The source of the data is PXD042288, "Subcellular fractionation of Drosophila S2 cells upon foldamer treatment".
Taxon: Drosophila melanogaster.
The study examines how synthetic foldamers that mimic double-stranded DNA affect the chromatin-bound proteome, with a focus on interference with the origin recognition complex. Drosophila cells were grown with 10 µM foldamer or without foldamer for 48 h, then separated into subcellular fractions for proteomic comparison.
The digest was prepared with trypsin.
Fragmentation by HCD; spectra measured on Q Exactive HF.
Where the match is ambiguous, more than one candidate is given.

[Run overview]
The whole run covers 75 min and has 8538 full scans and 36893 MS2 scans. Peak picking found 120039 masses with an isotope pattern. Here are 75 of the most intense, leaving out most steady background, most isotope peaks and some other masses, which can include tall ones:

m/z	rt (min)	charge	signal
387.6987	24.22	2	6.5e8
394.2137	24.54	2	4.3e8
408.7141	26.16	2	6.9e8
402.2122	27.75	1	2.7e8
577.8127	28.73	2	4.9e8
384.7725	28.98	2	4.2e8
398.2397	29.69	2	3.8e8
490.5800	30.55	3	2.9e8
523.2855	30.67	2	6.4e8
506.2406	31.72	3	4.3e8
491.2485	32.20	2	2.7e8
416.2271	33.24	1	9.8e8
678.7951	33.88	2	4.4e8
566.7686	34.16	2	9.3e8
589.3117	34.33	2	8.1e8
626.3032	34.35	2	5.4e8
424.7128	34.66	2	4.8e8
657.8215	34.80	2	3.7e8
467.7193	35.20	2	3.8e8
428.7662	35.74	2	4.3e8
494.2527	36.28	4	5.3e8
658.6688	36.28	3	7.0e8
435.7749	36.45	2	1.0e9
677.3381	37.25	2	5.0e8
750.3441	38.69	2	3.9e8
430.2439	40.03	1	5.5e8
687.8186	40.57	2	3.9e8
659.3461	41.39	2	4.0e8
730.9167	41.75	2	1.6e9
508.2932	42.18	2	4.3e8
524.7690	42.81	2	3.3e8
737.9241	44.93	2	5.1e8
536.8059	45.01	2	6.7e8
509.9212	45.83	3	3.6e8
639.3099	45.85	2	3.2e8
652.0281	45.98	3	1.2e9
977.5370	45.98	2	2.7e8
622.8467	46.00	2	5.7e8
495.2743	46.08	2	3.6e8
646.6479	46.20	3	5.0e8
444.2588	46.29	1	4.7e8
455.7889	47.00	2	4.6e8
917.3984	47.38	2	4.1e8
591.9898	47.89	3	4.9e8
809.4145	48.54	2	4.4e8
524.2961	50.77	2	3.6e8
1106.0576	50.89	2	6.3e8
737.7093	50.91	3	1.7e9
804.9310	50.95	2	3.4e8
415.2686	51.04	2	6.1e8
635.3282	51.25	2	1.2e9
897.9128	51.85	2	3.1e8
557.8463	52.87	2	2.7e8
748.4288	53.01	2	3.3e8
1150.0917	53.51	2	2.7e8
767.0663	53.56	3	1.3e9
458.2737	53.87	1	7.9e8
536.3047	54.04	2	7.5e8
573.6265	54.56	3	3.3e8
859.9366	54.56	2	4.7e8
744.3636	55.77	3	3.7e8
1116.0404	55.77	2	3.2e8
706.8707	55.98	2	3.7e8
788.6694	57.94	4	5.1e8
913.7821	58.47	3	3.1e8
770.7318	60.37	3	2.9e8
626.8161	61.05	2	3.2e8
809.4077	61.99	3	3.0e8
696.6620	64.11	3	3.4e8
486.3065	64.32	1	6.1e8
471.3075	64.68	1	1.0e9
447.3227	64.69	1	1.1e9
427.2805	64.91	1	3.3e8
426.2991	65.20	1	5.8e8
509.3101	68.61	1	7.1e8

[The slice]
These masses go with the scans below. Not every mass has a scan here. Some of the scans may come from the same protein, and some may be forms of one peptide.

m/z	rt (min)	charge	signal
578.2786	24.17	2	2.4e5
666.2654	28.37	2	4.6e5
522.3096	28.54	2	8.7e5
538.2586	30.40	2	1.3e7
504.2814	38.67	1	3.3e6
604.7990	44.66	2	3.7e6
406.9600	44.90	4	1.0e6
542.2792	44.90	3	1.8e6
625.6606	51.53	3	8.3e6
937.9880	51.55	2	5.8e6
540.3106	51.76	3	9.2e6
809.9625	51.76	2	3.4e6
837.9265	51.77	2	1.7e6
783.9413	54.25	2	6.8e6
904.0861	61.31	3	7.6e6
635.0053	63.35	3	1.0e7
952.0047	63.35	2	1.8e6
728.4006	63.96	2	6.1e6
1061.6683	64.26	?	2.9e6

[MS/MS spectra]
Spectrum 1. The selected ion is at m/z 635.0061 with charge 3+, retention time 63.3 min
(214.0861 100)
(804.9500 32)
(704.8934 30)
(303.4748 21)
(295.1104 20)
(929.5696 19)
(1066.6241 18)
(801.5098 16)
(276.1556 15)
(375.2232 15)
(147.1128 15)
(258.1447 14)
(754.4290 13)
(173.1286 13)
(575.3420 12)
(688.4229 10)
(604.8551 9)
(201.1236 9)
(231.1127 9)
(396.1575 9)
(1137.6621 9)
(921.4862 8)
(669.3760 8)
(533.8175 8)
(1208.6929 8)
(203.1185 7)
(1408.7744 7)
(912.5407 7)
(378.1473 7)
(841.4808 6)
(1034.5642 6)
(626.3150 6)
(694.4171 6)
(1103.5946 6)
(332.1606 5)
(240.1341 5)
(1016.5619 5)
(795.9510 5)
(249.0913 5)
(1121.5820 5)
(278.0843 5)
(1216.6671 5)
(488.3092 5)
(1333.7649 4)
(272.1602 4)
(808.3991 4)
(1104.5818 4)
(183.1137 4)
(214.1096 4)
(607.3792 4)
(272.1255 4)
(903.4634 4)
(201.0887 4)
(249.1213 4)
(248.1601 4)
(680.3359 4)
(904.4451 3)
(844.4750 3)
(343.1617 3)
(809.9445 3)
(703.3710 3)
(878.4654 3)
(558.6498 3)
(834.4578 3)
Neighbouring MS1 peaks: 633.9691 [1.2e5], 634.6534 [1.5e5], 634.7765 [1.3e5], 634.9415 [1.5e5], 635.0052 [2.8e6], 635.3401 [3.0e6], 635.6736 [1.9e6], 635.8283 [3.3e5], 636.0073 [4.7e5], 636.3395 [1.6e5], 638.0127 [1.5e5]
Possible sequences: {"FM[Oxidation]TVAEAAHQLLSIVEK": "99%"}
Identified fragments:
mz,ion
147.1128,y1
173.1286,int TV-CO
183.1137,int TV-H2O
201.0887,int AE
201.1236,int TV
231.1127,b2-CH4SO
249.0913,int M[Oxidation]T
258.1447,y2-H2O
272.1255,int AEA
272.1602,int TVA
276.1556,y2
295.1104,b2
332.1606,b3-CH4SO
343.1617,int AEAA
375.2232,y3
378.1473,b3-H2O
396.1575,b3
488.3092,y4
533.8175,y9^2
575.3420,y5
604.8551,y11^2
669.3760,y12^2
688.4229,y6
704.8934,y13^2
754.4290,y14^2
795.9510,y15-H2O^2
801.5098,y7
804.9500,y15^2
878.4654,y16^2
912.5407,y8-NH3
929.5696,y8
1066.6241,y9
1137.6621,y10
1208.6929,y11
1408.7744,y13

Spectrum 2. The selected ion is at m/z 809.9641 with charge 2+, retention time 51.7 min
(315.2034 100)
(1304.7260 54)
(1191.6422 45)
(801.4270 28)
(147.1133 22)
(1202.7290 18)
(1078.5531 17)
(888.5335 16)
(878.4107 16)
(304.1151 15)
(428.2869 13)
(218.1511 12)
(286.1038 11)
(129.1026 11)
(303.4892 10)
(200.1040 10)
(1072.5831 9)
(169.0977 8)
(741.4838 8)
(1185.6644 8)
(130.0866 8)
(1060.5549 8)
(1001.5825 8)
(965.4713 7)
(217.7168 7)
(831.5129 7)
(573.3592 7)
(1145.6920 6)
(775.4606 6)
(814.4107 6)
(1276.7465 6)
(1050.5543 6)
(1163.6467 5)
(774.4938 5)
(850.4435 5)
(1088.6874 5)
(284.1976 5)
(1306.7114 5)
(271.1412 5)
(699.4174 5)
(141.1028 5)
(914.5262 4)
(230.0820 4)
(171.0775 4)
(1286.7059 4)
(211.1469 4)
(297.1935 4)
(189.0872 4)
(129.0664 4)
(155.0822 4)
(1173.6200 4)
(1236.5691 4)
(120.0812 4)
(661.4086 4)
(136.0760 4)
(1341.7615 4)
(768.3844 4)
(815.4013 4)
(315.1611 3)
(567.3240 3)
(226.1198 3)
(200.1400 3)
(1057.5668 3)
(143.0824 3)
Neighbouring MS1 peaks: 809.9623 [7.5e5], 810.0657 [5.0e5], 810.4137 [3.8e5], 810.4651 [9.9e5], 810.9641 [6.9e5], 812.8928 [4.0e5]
Possible sequences: {"STDLGGPLHSLIIPAK": "99%"}
Identified fragments:
mz,ion
129.1026,y1-H2O
130.0866,y1-NH3
141.1028,int PA-CO
147.1133,y1
155.0822,int GP
169.0977,int PA
171.0775,b2-H2O
189.0872,b2
200.1400,y2-H2O
211.1469,int PL
218.1511,y2
286.1038,b3-H2O
297.1935,y3-H2O
304.1151,b3
315.2034,y3
428.2869,y4
573.3592,y11^2
661.4086,int PLHSLI
741.4838,y7
965.4713,b10
1050.5543,a11
1060.5549,b11-H2O
1078.5531,b11
1088.6874,y10
1163.6467,a12
1173.6200,b12-H2O
1191.6422,b12
1202.7290,y12
1286.7059,b13-H2O
1304.7260,b13

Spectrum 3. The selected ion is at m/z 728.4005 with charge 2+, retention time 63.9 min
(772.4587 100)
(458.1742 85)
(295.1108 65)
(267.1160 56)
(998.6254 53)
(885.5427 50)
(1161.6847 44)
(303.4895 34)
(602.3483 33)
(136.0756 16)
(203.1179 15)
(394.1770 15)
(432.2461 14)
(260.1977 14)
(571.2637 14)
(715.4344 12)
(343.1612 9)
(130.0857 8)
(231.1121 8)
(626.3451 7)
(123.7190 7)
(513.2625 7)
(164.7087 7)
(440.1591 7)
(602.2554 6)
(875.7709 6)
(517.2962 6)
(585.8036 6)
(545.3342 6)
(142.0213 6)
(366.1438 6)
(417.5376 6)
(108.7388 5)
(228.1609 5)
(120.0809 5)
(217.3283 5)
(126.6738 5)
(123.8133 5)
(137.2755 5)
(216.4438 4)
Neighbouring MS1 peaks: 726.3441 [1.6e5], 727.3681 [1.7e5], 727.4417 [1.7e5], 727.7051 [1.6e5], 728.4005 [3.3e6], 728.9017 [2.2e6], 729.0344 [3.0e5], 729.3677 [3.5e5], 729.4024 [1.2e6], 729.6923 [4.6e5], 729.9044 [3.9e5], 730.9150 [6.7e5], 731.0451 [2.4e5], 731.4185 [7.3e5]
Possible sequences: {"M[Oxidation]FYLIGLGLGDLK": "99%"}
Identified fragments:
mz,ion
120.0809,F immonium
130.0857,y1-NH3
136.0756,Y immonium
231.1121,b2-CH4SO
260.1977,y2
267.1160,a2
295.1108,b2
343.1612,int GLGD
394.1770,b3-CH4SO
432.2461,y4
440.1591,b3-H2O
458.1742,b3
545.3342,y5
571.2637,b4
602.3483,y6
715.4344,y7
772.4587,y8
885.5427,y9
998.6254,y10
1161.6847,y11

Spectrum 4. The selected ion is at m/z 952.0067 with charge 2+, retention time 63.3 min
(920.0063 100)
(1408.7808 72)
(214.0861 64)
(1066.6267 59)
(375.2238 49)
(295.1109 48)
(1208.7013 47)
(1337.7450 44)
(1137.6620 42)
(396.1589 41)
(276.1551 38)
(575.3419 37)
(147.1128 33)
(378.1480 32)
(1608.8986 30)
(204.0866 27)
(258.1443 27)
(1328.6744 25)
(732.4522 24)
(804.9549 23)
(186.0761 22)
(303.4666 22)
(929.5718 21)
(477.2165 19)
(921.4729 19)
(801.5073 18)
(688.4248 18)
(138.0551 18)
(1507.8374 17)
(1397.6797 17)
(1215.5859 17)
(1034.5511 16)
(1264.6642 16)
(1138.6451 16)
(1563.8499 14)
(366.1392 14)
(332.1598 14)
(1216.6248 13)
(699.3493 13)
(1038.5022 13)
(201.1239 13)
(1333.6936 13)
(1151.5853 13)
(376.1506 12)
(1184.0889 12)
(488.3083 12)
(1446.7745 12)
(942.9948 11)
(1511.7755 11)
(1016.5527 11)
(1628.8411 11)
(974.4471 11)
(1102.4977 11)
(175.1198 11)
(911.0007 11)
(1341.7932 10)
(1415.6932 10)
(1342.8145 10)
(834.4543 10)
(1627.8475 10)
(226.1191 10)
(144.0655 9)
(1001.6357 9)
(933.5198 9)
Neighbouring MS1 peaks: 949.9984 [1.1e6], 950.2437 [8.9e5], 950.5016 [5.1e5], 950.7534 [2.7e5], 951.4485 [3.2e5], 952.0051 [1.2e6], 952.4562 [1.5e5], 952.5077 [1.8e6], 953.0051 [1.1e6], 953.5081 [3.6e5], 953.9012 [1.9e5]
Same neutral mass as scan 1, in a different charge state and at about the same time. Shared peaks include that scan's y6, y7, y8, y9, y10, y11, y13 and y15^2.
Possible sequences: {"FM[Oxidation]TVAEAAHQLLSIVEK": "99%"}
Identified fragments:
mz,ion
147.1128,y1
201.1239,int TV
258.1443,y2-H2O
276.1551,y2
295.1109,b2
332.1598,b3-CH4SO
375.2238,y3
378.1480,b3-H2O
396.1589,b3
477.2165,b4-H2O
488.3083,y4
575.3419,y5
688.4248,y6
699.3493,b13-H2O^2
801.5073,y7
804.9549,y15^2
920.0063,precursor-CH4SO^2
929.5718,y8
942.9948,precursor-H2O^2
974.4471,b9
1038.5022,b10-CH4SO
1066.6267,y9
1102.4977,b10
1137.6620,y10
1151.5853,b11-CH4SO
1208.7013,y11
1215.5859,b11
1264.6642,b12-CH4SO
1328.6744,b12
1337.7450,y12
1397.6797,b13-H2O
1408.7808,y13
1415.6932,b13
1507.8374,y14
1563.8499,b15-CH4SO
1608.8986,y15
1627.8475,b15
1628.8411,b15 isotope

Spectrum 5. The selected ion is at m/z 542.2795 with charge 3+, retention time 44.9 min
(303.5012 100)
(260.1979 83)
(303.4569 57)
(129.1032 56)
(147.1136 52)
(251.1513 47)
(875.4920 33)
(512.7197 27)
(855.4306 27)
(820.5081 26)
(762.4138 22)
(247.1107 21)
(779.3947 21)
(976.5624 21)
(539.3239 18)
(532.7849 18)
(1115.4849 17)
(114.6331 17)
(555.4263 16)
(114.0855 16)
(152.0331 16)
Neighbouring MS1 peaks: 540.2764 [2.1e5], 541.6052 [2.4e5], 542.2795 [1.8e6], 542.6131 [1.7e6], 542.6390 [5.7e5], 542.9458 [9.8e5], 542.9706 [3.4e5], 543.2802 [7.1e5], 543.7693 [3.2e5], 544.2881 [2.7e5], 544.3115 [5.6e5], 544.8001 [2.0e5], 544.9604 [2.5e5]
Possible sequences: {"LHNM[+15.9949]HTLC[+58.0055]LLDIK": "90%"}
Identified fragments:
mz,ion
129.1032,y1-H2O
147.1136,y1
251.1513,b2
260.1979,y2
512.7197,b8^2
762.4138,y6
875.4920,y7

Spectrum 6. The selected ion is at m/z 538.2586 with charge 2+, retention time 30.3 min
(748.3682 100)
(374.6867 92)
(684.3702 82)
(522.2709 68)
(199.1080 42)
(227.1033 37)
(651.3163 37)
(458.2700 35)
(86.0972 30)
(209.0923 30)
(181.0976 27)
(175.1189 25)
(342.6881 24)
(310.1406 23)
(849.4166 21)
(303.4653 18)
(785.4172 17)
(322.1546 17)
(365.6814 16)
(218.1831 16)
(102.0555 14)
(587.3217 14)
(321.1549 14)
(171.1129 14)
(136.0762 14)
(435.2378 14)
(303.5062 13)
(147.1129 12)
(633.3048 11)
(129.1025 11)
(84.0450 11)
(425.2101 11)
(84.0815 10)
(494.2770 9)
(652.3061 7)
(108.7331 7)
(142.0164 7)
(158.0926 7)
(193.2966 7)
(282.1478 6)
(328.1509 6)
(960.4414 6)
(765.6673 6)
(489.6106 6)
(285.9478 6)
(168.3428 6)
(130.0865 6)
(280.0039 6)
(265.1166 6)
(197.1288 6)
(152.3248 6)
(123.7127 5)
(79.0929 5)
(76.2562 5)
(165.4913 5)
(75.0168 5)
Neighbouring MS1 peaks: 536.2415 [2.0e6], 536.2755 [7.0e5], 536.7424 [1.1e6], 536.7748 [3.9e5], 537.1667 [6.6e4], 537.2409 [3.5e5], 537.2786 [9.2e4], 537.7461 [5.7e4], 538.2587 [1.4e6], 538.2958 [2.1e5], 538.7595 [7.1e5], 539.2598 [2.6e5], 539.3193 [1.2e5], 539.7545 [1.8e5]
Possible sequences: {"EPTPESLM[Oxidation]R": "99%"}
Identified fragments:
mz,ion
84.0450,E-H2O immonium
86.0972,L/I immonium
102.0555,a1
158.0926,y1-NH3
175.1189,y1
199.1080,a2
209.0923,b2-H2O
227.1033,b2
310.1406,b3-H2O
322.1546,y2
328.1509,b3
342.6881,y6-CH4SO^2
365.6814,y6-H2O^2
374.6867,y6^2
435.2378,y3
458.2700,y4-CH4SO
522.2709,y4
633.3048,y5-H2O
651.3163,y5
684.3702,y6-CH4SO
748.3682,y6
785.4172,y7-CH4SO
849.4166,y7

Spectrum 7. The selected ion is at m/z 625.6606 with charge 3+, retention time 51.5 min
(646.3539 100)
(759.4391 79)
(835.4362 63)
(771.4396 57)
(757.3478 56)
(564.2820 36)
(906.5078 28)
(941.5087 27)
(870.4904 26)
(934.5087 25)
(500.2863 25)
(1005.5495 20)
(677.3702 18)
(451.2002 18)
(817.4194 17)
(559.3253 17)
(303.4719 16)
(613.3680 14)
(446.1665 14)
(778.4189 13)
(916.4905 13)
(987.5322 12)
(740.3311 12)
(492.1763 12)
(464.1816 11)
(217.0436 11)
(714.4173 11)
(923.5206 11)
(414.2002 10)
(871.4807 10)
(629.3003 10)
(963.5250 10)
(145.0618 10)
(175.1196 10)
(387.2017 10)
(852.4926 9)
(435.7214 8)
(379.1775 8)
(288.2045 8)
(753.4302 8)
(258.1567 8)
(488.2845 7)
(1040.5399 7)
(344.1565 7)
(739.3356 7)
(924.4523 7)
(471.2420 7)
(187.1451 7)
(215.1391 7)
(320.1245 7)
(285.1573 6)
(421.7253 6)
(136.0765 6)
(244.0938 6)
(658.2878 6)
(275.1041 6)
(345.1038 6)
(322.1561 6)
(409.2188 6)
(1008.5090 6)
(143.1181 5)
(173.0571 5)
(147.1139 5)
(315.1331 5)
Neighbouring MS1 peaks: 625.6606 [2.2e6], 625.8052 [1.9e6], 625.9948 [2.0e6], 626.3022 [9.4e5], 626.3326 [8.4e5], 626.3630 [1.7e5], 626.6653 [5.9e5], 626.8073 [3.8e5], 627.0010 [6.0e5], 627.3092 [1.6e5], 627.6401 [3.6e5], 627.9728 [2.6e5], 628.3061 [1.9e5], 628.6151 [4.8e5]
Possible sequences: {"VGQESQQIAVGTLLEM[Oxidation]R": "99%"}
Identified fragments:
mz,ion
175.1196,y1
258.1567,y2-CH4SO
285.1573,b3
315.1331,int GQE
322.1561,y2
344.1565,int SQQ
387.2017,y3-CH4SO
409.2188,y7-H2O^2
414.2002,b4
451.2002,y3
500.2863,y4-CH4SO
564.2820,y4
613.3680,y5-CH4SO
629.3003,b6
677.3702,y5
714.4173,y6-CH4SO
739.3356,b7-H2O
740.3311,b7-NH3
757.3478,b7
771.4396,y7-CH4SO
778.4189,y6
817.4194,y7-H2O
835.4362,y7
916.4905,y8-H2O
924.4523,b9-NH3
934.5087,y8
987.5322,y9-H2O
1005.5495,y9
1040.5399,b10

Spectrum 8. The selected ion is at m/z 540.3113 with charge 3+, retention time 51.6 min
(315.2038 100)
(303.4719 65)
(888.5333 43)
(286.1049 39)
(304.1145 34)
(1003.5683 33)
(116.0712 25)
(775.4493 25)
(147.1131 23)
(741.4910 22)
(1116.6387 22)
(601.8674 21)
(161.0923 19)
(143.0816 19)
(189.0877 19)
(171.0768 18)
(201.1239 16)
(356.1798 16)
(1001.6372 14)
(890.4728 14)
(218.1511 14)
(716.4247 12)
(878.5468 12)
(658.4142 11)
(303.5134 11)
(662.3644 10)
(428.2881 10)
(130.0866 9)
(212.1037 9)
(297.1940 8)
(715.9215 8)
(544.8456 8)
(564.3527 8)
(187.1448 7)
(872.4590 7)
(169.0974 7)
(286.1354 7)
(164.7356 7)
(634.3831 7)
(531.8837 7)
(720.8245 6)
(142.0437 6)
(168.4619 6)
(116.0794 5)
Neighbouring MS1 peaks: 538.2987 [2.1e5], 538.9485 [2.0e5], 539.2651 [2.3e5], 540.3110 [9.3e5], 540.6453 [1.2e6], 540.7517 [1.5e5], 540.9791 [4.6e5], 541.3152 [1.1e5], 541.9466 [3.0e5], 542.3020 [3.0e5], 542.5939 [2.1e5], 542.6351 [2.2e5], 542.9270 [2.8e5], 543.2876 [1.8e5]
Same neutral mass as scan 2, in a different charge state and at about the same time. The peaks in common include that scan's b2, b3, y1, y2, y3, y4 and y7.
Possible sequences: {"STDLGGPLHSLIIPAK": "99%"}
Identified fragments:
mz,ion
130.0866,y1-NH3
147.1131,y1
161.0923,a2
169.0974,int PA
171.0768,b2-H2O
189.0877,b2
201.1239,y2-NH3
212.1037,int GGP
218.1511,y2
286.1049,b3-H2O
297.1940,y3-H2O
304.1145,b3
315.2038,y3
428.2881,y4
544.8456,y10^2
564.3527,y11-H2O^2
601.8674,y12^2
658.4142,y13^2
715.9215,y14^2
716.4247,y14^2 isotope
741.4910,y7
878.5468,y8

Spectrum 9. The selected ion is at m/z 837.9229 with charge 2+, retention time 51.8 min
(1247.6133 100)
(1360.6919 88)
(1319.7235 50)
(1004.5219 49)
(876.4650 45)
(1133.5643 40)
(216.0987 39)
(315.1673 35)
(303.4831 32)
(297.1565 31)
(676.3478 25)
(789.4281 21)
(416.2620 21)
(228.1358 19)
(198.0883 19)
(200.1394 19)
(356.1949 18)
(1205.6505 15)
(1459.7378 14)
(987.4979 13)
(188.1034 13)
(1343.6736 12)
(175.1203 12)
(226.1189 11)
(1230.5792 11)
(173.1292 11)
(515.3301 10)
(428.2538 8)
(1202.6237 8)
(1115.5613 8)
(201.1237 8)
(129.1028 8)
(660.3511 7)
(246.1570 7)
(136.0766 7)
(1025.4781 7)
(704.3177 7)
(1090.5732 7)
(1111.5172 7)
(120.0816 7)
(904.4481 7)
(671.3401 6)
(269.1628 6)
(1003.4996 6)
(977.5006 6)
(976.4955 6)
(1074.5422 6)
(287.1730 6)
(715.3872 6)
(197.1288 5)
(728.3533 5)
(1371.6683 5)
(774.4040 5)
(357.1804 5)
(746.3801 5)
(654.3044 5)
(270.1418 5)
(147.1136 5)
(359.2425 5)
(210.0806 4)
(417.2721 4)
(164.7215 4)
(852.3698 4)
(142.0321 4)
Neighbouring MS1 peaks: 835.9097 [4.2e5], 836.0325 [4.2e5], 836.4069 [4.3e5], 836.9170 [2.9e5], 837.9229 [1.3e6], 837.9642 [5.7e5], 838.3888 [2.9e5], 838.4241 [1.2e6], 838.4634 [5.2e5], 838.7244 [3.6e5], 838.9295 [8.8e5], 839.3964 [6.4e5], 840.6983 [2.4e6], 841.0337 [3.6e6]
Possible sequences: {"NTVLNEQSLC[+58.0055]VGLAR": "90%"}
Identified fragments:
mz,ion
173.1292,int TV-CO
175.1203,y1
188.1034,a2
198.0883,b2-H2O
200.1394,int LN-CO
201.1237,int TV
216.0987,b2
228.1358,int LN
246.1570,y2
287.1730,a3
297.1565,b3-H2O
315.1673,b3
357.1804,int LNE
359.2425,y3
416.2620,y4
428.2538,b4
515.3301,y5
654.3044,b6-NH3
671.3401,b6
676.3478,y6
789.4281,y7
876.4650,y8
987.4979,y9-NH3
1004.5219,y9
1115.5613,y10-H2O
1133.5643,y10
1230.5792,y11-NH3
1247.6133,y11
1343.6736,y12-NH3
1360.6919,y12
1459.7378,y13

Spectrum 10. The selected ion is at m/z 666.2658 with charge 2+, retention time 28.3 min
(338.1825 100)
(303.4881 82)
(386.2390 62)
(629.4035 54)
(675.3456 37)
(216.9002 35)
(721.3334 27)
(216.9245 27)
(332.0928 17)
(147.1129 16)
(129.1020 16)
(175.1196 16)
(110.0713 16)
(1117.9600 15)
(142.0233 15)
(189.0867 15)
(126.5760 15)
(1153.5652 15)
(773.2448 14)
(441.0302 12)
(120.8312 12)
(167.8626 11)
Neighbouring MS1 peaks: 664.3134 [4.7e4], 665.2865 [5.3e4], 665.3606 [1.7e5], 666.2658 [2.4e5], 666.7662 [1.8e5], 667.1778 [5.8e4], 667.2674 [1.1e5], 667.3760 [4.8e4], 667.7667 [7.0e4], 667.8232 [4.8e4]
Possible sequences: unassigned

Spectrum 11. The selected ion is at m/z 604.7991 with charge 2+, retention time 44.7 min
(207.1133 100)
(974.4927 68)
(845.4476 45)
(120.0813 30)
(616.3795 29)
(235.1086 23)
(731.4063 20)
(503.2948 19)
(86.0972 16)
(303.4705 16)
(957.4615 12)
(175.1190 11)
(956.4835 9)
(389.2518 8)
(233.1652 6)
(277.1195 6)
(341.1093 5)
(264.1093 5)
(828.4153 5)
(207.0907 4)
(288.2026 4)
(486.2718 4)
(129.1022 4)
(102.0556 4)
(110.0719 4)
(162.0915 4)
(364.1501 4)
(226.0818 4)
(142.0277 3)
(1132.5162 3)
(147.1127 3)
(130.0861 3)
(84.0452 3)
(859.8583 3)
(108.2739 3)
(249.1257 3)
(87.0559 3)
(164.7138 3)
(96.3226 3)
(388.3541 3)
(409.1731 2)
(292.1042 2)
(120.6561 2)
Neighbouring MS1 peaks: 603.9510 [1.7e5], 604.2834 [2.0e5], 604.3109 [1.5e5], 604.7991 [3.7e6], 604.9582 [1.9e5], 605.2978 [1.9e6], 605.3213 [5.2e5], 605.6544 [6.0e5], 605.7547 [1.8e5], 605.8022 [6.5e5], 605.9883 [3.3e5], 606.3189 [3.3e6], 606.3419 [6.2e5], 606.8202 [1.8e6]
Possible sequences: {"SFENDLNTLR": "99%"}
Identified fragments:
mz,ion
84.0452,E-H2O immonium
86.0972,L/I immonium
87.0559,N immonium
102.0556,E immonium
120.0813,F immonium
175.1190,y1
207.1133,a2
235.1086,b2
249.1257,int FE-CO
277.1195,int FE
288.2026,y2
364.1501,b3
389.2518,y3
486.2718,y4-NH3
503.2948,y4
616.3795,y5
731.4063,y6
828.4153,y7-NH3
845.4476,y7
956.4835,y8-H2O
957.4615,y8-NH3
974.4927,y8

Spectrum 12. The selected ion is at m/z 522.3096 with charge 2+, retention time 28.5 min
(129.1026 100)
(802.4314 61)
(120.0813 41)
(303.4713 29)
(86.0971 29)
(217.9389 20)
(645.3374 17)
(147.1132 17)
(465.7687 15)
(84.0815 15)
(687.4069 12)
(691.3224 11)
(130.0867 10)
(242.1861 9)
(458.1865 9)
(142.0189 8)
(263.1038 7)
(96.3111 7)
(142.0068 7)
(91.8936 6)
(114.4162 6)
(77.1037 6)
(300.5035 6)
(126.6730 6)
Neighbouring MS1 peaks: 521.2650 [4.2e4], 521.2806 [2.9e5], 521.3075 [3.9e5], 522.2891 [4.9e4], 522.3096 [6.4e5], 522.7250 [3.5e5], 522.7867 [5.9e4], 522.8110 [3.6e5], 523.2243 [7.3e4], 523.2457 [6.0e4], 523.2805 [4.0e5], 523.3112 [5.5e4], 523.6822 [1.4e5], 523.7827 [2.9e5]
Possible sequences: {"LKDEVNVVK": "90%"}
Identified fragments:
mz,ion
84.0815,K-NH3 immonium
86.0971,L/I immonium
129.1026,y1-H2O
130.0867,y1-NH3
147.1132,y1
242.1861,b2
458.1865,int DEVN
465.7687,y8^2
687.4069,y6
802.4314,y7

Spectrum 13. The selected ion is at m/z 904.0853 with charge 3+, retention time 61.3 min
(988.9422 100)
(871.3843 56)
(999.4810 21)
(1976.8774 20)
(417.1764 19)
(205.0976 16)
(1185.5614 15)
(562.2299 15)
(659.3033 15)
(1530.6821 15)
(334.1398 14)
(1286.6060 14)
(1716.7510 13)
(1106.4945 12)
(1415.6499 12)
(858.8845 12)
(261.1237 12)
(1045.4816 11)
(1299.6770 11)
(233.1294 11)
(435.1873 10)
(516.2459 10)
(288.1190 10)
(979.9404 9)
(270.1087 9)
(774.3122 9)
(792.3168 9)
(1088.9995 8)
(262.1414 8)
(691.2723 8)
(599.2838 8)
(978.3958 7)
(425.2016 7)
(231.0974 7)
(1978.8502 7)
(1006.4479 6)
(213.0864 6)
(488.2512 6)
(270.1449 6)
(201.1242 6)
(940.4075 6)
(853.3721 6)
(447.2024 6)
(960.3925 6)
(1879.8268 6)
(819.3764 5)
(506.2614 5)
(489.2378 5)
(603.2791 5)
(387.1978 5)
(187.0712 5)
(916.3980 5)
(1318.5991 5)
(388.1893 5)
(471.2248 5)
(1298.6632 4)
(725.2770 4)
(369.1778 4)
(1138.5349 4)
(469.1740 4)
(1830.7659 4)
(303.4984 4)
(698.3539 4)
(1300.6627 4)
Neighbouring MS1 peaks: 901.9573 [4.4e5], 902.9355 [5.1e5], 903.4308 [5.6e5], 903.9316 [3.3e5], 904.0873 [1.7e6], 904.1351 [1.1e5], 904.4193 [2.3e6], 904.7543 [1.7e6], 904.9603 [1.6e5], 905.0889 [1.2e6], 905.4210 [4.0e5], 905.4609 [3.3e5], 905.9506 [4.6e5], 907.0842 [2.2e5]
Possible sequences: {"FGETVSIPYWDETWKPDSFYDK": "99%"}
Identified fragments:
mz,ion
187.0712,int GE
201.1242,int TV
205.0976,b2
213.0864,int PD
231.0974,int ET
233.1294,int PY-CO
261.1237,int PY
262.1414,y2
270.1087,int GET-H2O
288.1190,int GET
334.1398,b3
417.1764,b4-H2O
425.2016,y3
435.1873,b4
447.2024,int PYW
516.2459,b5-H2O
562.2299,int PYWD
603.2791,b6-H2O
659.3033,y5
691.2723,int PYWDE
725.2770,int PDSFYD
792.3168,int PYWDET
853.3721,y7-H2O
858.8845,y13^2
871.3843,y7
940.4075,y14^2
979.9404,y15-H2O^2
988.9422,y15^2
999.4810,y8
1045.4816,y16^2
1088.9995,y17^2
1138.5349,y18^2
1185.5614,y9
1286.6060,y10
1415.6499,y11
1530.6821,y12
1716.7510,y13
1879.8268,y14
1976.8774,y15

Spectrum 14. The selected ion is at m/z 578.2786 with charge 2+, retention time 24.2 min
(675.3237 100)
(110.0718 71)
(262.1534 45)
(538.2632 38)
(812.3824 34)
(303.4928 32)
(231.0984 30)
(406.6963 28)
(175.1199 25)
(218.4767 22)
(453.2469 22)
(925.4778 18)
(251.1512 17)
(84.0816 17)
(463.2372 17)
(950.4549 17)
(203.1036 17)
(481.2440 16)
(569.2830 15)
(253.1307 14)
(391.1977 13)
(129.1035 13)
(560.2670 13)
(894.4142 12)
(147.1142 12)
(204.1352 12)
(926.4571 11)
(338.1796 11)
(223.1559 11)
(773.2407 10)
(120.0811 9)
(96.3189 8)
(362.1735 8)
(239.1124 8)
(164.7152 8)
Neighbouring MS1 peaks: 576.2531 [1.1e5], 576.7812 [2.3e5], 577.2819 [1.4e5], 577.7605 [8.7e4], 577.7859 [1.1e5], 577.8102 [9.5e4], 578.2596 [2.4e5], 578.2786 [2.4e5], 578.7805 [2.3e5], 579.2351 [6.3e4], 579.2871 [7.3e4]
Possible sequences: {"TELHHFESR": "99%"}
Identified fragments:
mz,ion
110.0718,H immonium
120.0811,F immonium
175.1199,y1
203.1036,a2
223.1559,int LH-CO
231.0984,b2
251.1512,int LH
262.1534,y2
391.1977,y3
406.6963,y6^2
453.2469,a4
463.2372,y7^2
481.2440,b4
538.2632,y4
569.2830,precursor-H2O^2
675.3237,y5
812.3824,y6
894.4142,b7
925.4778,y7

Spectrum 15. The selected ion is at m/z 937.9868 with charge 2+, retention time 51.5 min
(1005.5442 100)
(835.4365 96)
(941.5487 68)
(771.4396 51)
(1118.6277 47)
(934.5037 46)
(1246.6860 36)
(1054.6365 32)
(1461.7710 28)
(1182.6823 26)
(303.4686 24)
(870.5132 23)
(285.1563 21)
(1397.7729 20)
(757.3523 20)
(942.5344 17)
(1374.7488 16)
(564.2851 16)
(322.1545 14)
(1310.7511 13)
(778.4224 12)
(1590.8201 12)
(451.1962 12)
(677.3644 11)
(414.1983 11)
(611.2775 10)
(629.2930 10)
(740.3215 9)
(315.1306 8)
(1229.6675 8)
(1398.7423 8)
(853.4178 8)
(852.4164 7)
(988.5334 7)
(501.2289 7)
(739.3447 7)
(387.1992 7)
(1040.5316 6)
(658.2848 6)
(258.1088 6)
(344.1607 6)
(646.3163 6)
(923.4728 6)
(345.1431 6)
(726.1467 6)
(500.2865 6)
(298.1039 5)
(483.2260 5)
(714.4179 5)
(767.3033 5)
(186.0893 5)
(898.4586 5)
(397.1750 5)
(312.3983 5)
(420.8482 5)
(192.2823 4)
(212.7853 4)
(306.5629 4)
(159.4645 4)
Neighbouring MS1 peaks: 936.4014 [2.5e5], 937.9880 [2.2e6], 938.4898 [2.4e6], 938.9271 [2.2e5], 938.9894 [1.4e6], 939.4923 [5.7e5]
The same neutral mass as scan 7, at another charge and at about the same time. The peaks in common include that scan's y2, y3, y4, y5, y6, y7, y8 and y9.
Possible sequences: {"VGQESQQIAVGTLLEM[Oxidation]R": "99%"}
Identified fragments:
mz,ion
186.0893,int GQ
258.1088,int QE
285.1563,b3
315.1306,int GQE
322.1545,y2
345.1431,int QES
387.1992,y3-CH4SO
397.1750,b4-NH3
414.1983,b4
451.1962,y3
483.2260,b5-H2O
500.2865,y4-CH4SO
501.2289,b5
564.2851,y4
611.2775,b6-H2O
629.2930,b6
677.3644,y5
714.4179,y6-CH4SO
739.3447,b7-H2O
740.3215,b7-NH3
757.3523,b7
771.4396,y7-CH4SO
778.4224,y6
835.4365,y7
852.4164,b8-H2O
853.4178,b8-NH3
923.4728,b9-H2O
934.5037,y8
941.5487,y9-CH4SO
1005.5442,y9
1040.5316,b10
1118.6277,y10
1182.6823,y11-CH4SO
1229.6675,y11-NH3
1246.6860,y11
1310.7511,y12-CH4SO
1374.7488,y12
1397.7729,y13-CH4SO
1461.7710,y13
1590.8201,y14

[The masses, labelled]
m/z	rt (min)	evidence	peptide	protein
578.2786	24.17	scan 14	TELHHFESR	LD29322p (Q9VH64)
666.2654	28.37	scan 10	no label	-
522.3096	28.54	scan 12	LKDEVNVVK	-
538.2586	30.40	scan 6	EPTPESLM[Oxidation]R	Dph5
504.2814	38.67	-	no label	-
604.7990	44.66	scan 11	SFENDLNTLR	LD29322p (Q9VH64)
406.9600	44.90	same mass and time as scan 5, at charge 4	LHNM[+15.9949]HTLC[+58.0055]LLDIK	Dph5
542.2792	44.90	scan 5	LHNM[+15.9949]HTLC[+58.0055]LLDIK	Dph5
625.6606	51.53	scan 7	VGQESQQIAVGTLLEM[Oxidation]R	Dph5
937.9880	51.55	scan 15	VGQESQQIAVGTLLEM[Oxidation]R	Dph5
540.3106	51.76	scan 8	STDLGGPLHSLIIPAK	Dph5
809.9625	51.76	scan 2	STDLGGPLHSLIIPAK	Dph5
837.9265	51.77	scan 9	NTVLNEQSLC[+58.0055]VGLAR	Dph5
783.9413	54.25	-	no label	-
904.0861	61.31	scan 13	FGETVSIPYWDETWKPDSFYDK	Dph5
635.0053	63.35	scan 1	FM[Oxidation]TVAEAAHQLLSIVEK	Dph5
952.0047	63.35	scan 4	FM[Oxidation]TVAEAAHQLLSIVEK	Dph5
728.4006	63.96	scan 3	M[Oxidation]FYLIGLGLGDLK	Dph5
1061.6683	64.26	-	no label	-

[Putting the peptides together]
- Scans 1, 2, 3, 4, 5, 6, 7, 8, 9, 13 and 15: 8 peptides of diphthine methyl ester synthase (Dph5, Q8IN02). These scans cover residues 1-13, 127-148, 154-166, 169-177, 187-203 and 210-257 of its 281 residues.
- Scans 11 and 14: 2 peptides of LD29322p (Dmel\CG8507, Q9VH64). These scans cover residues 248-257 and 310-318 of its 379 residues.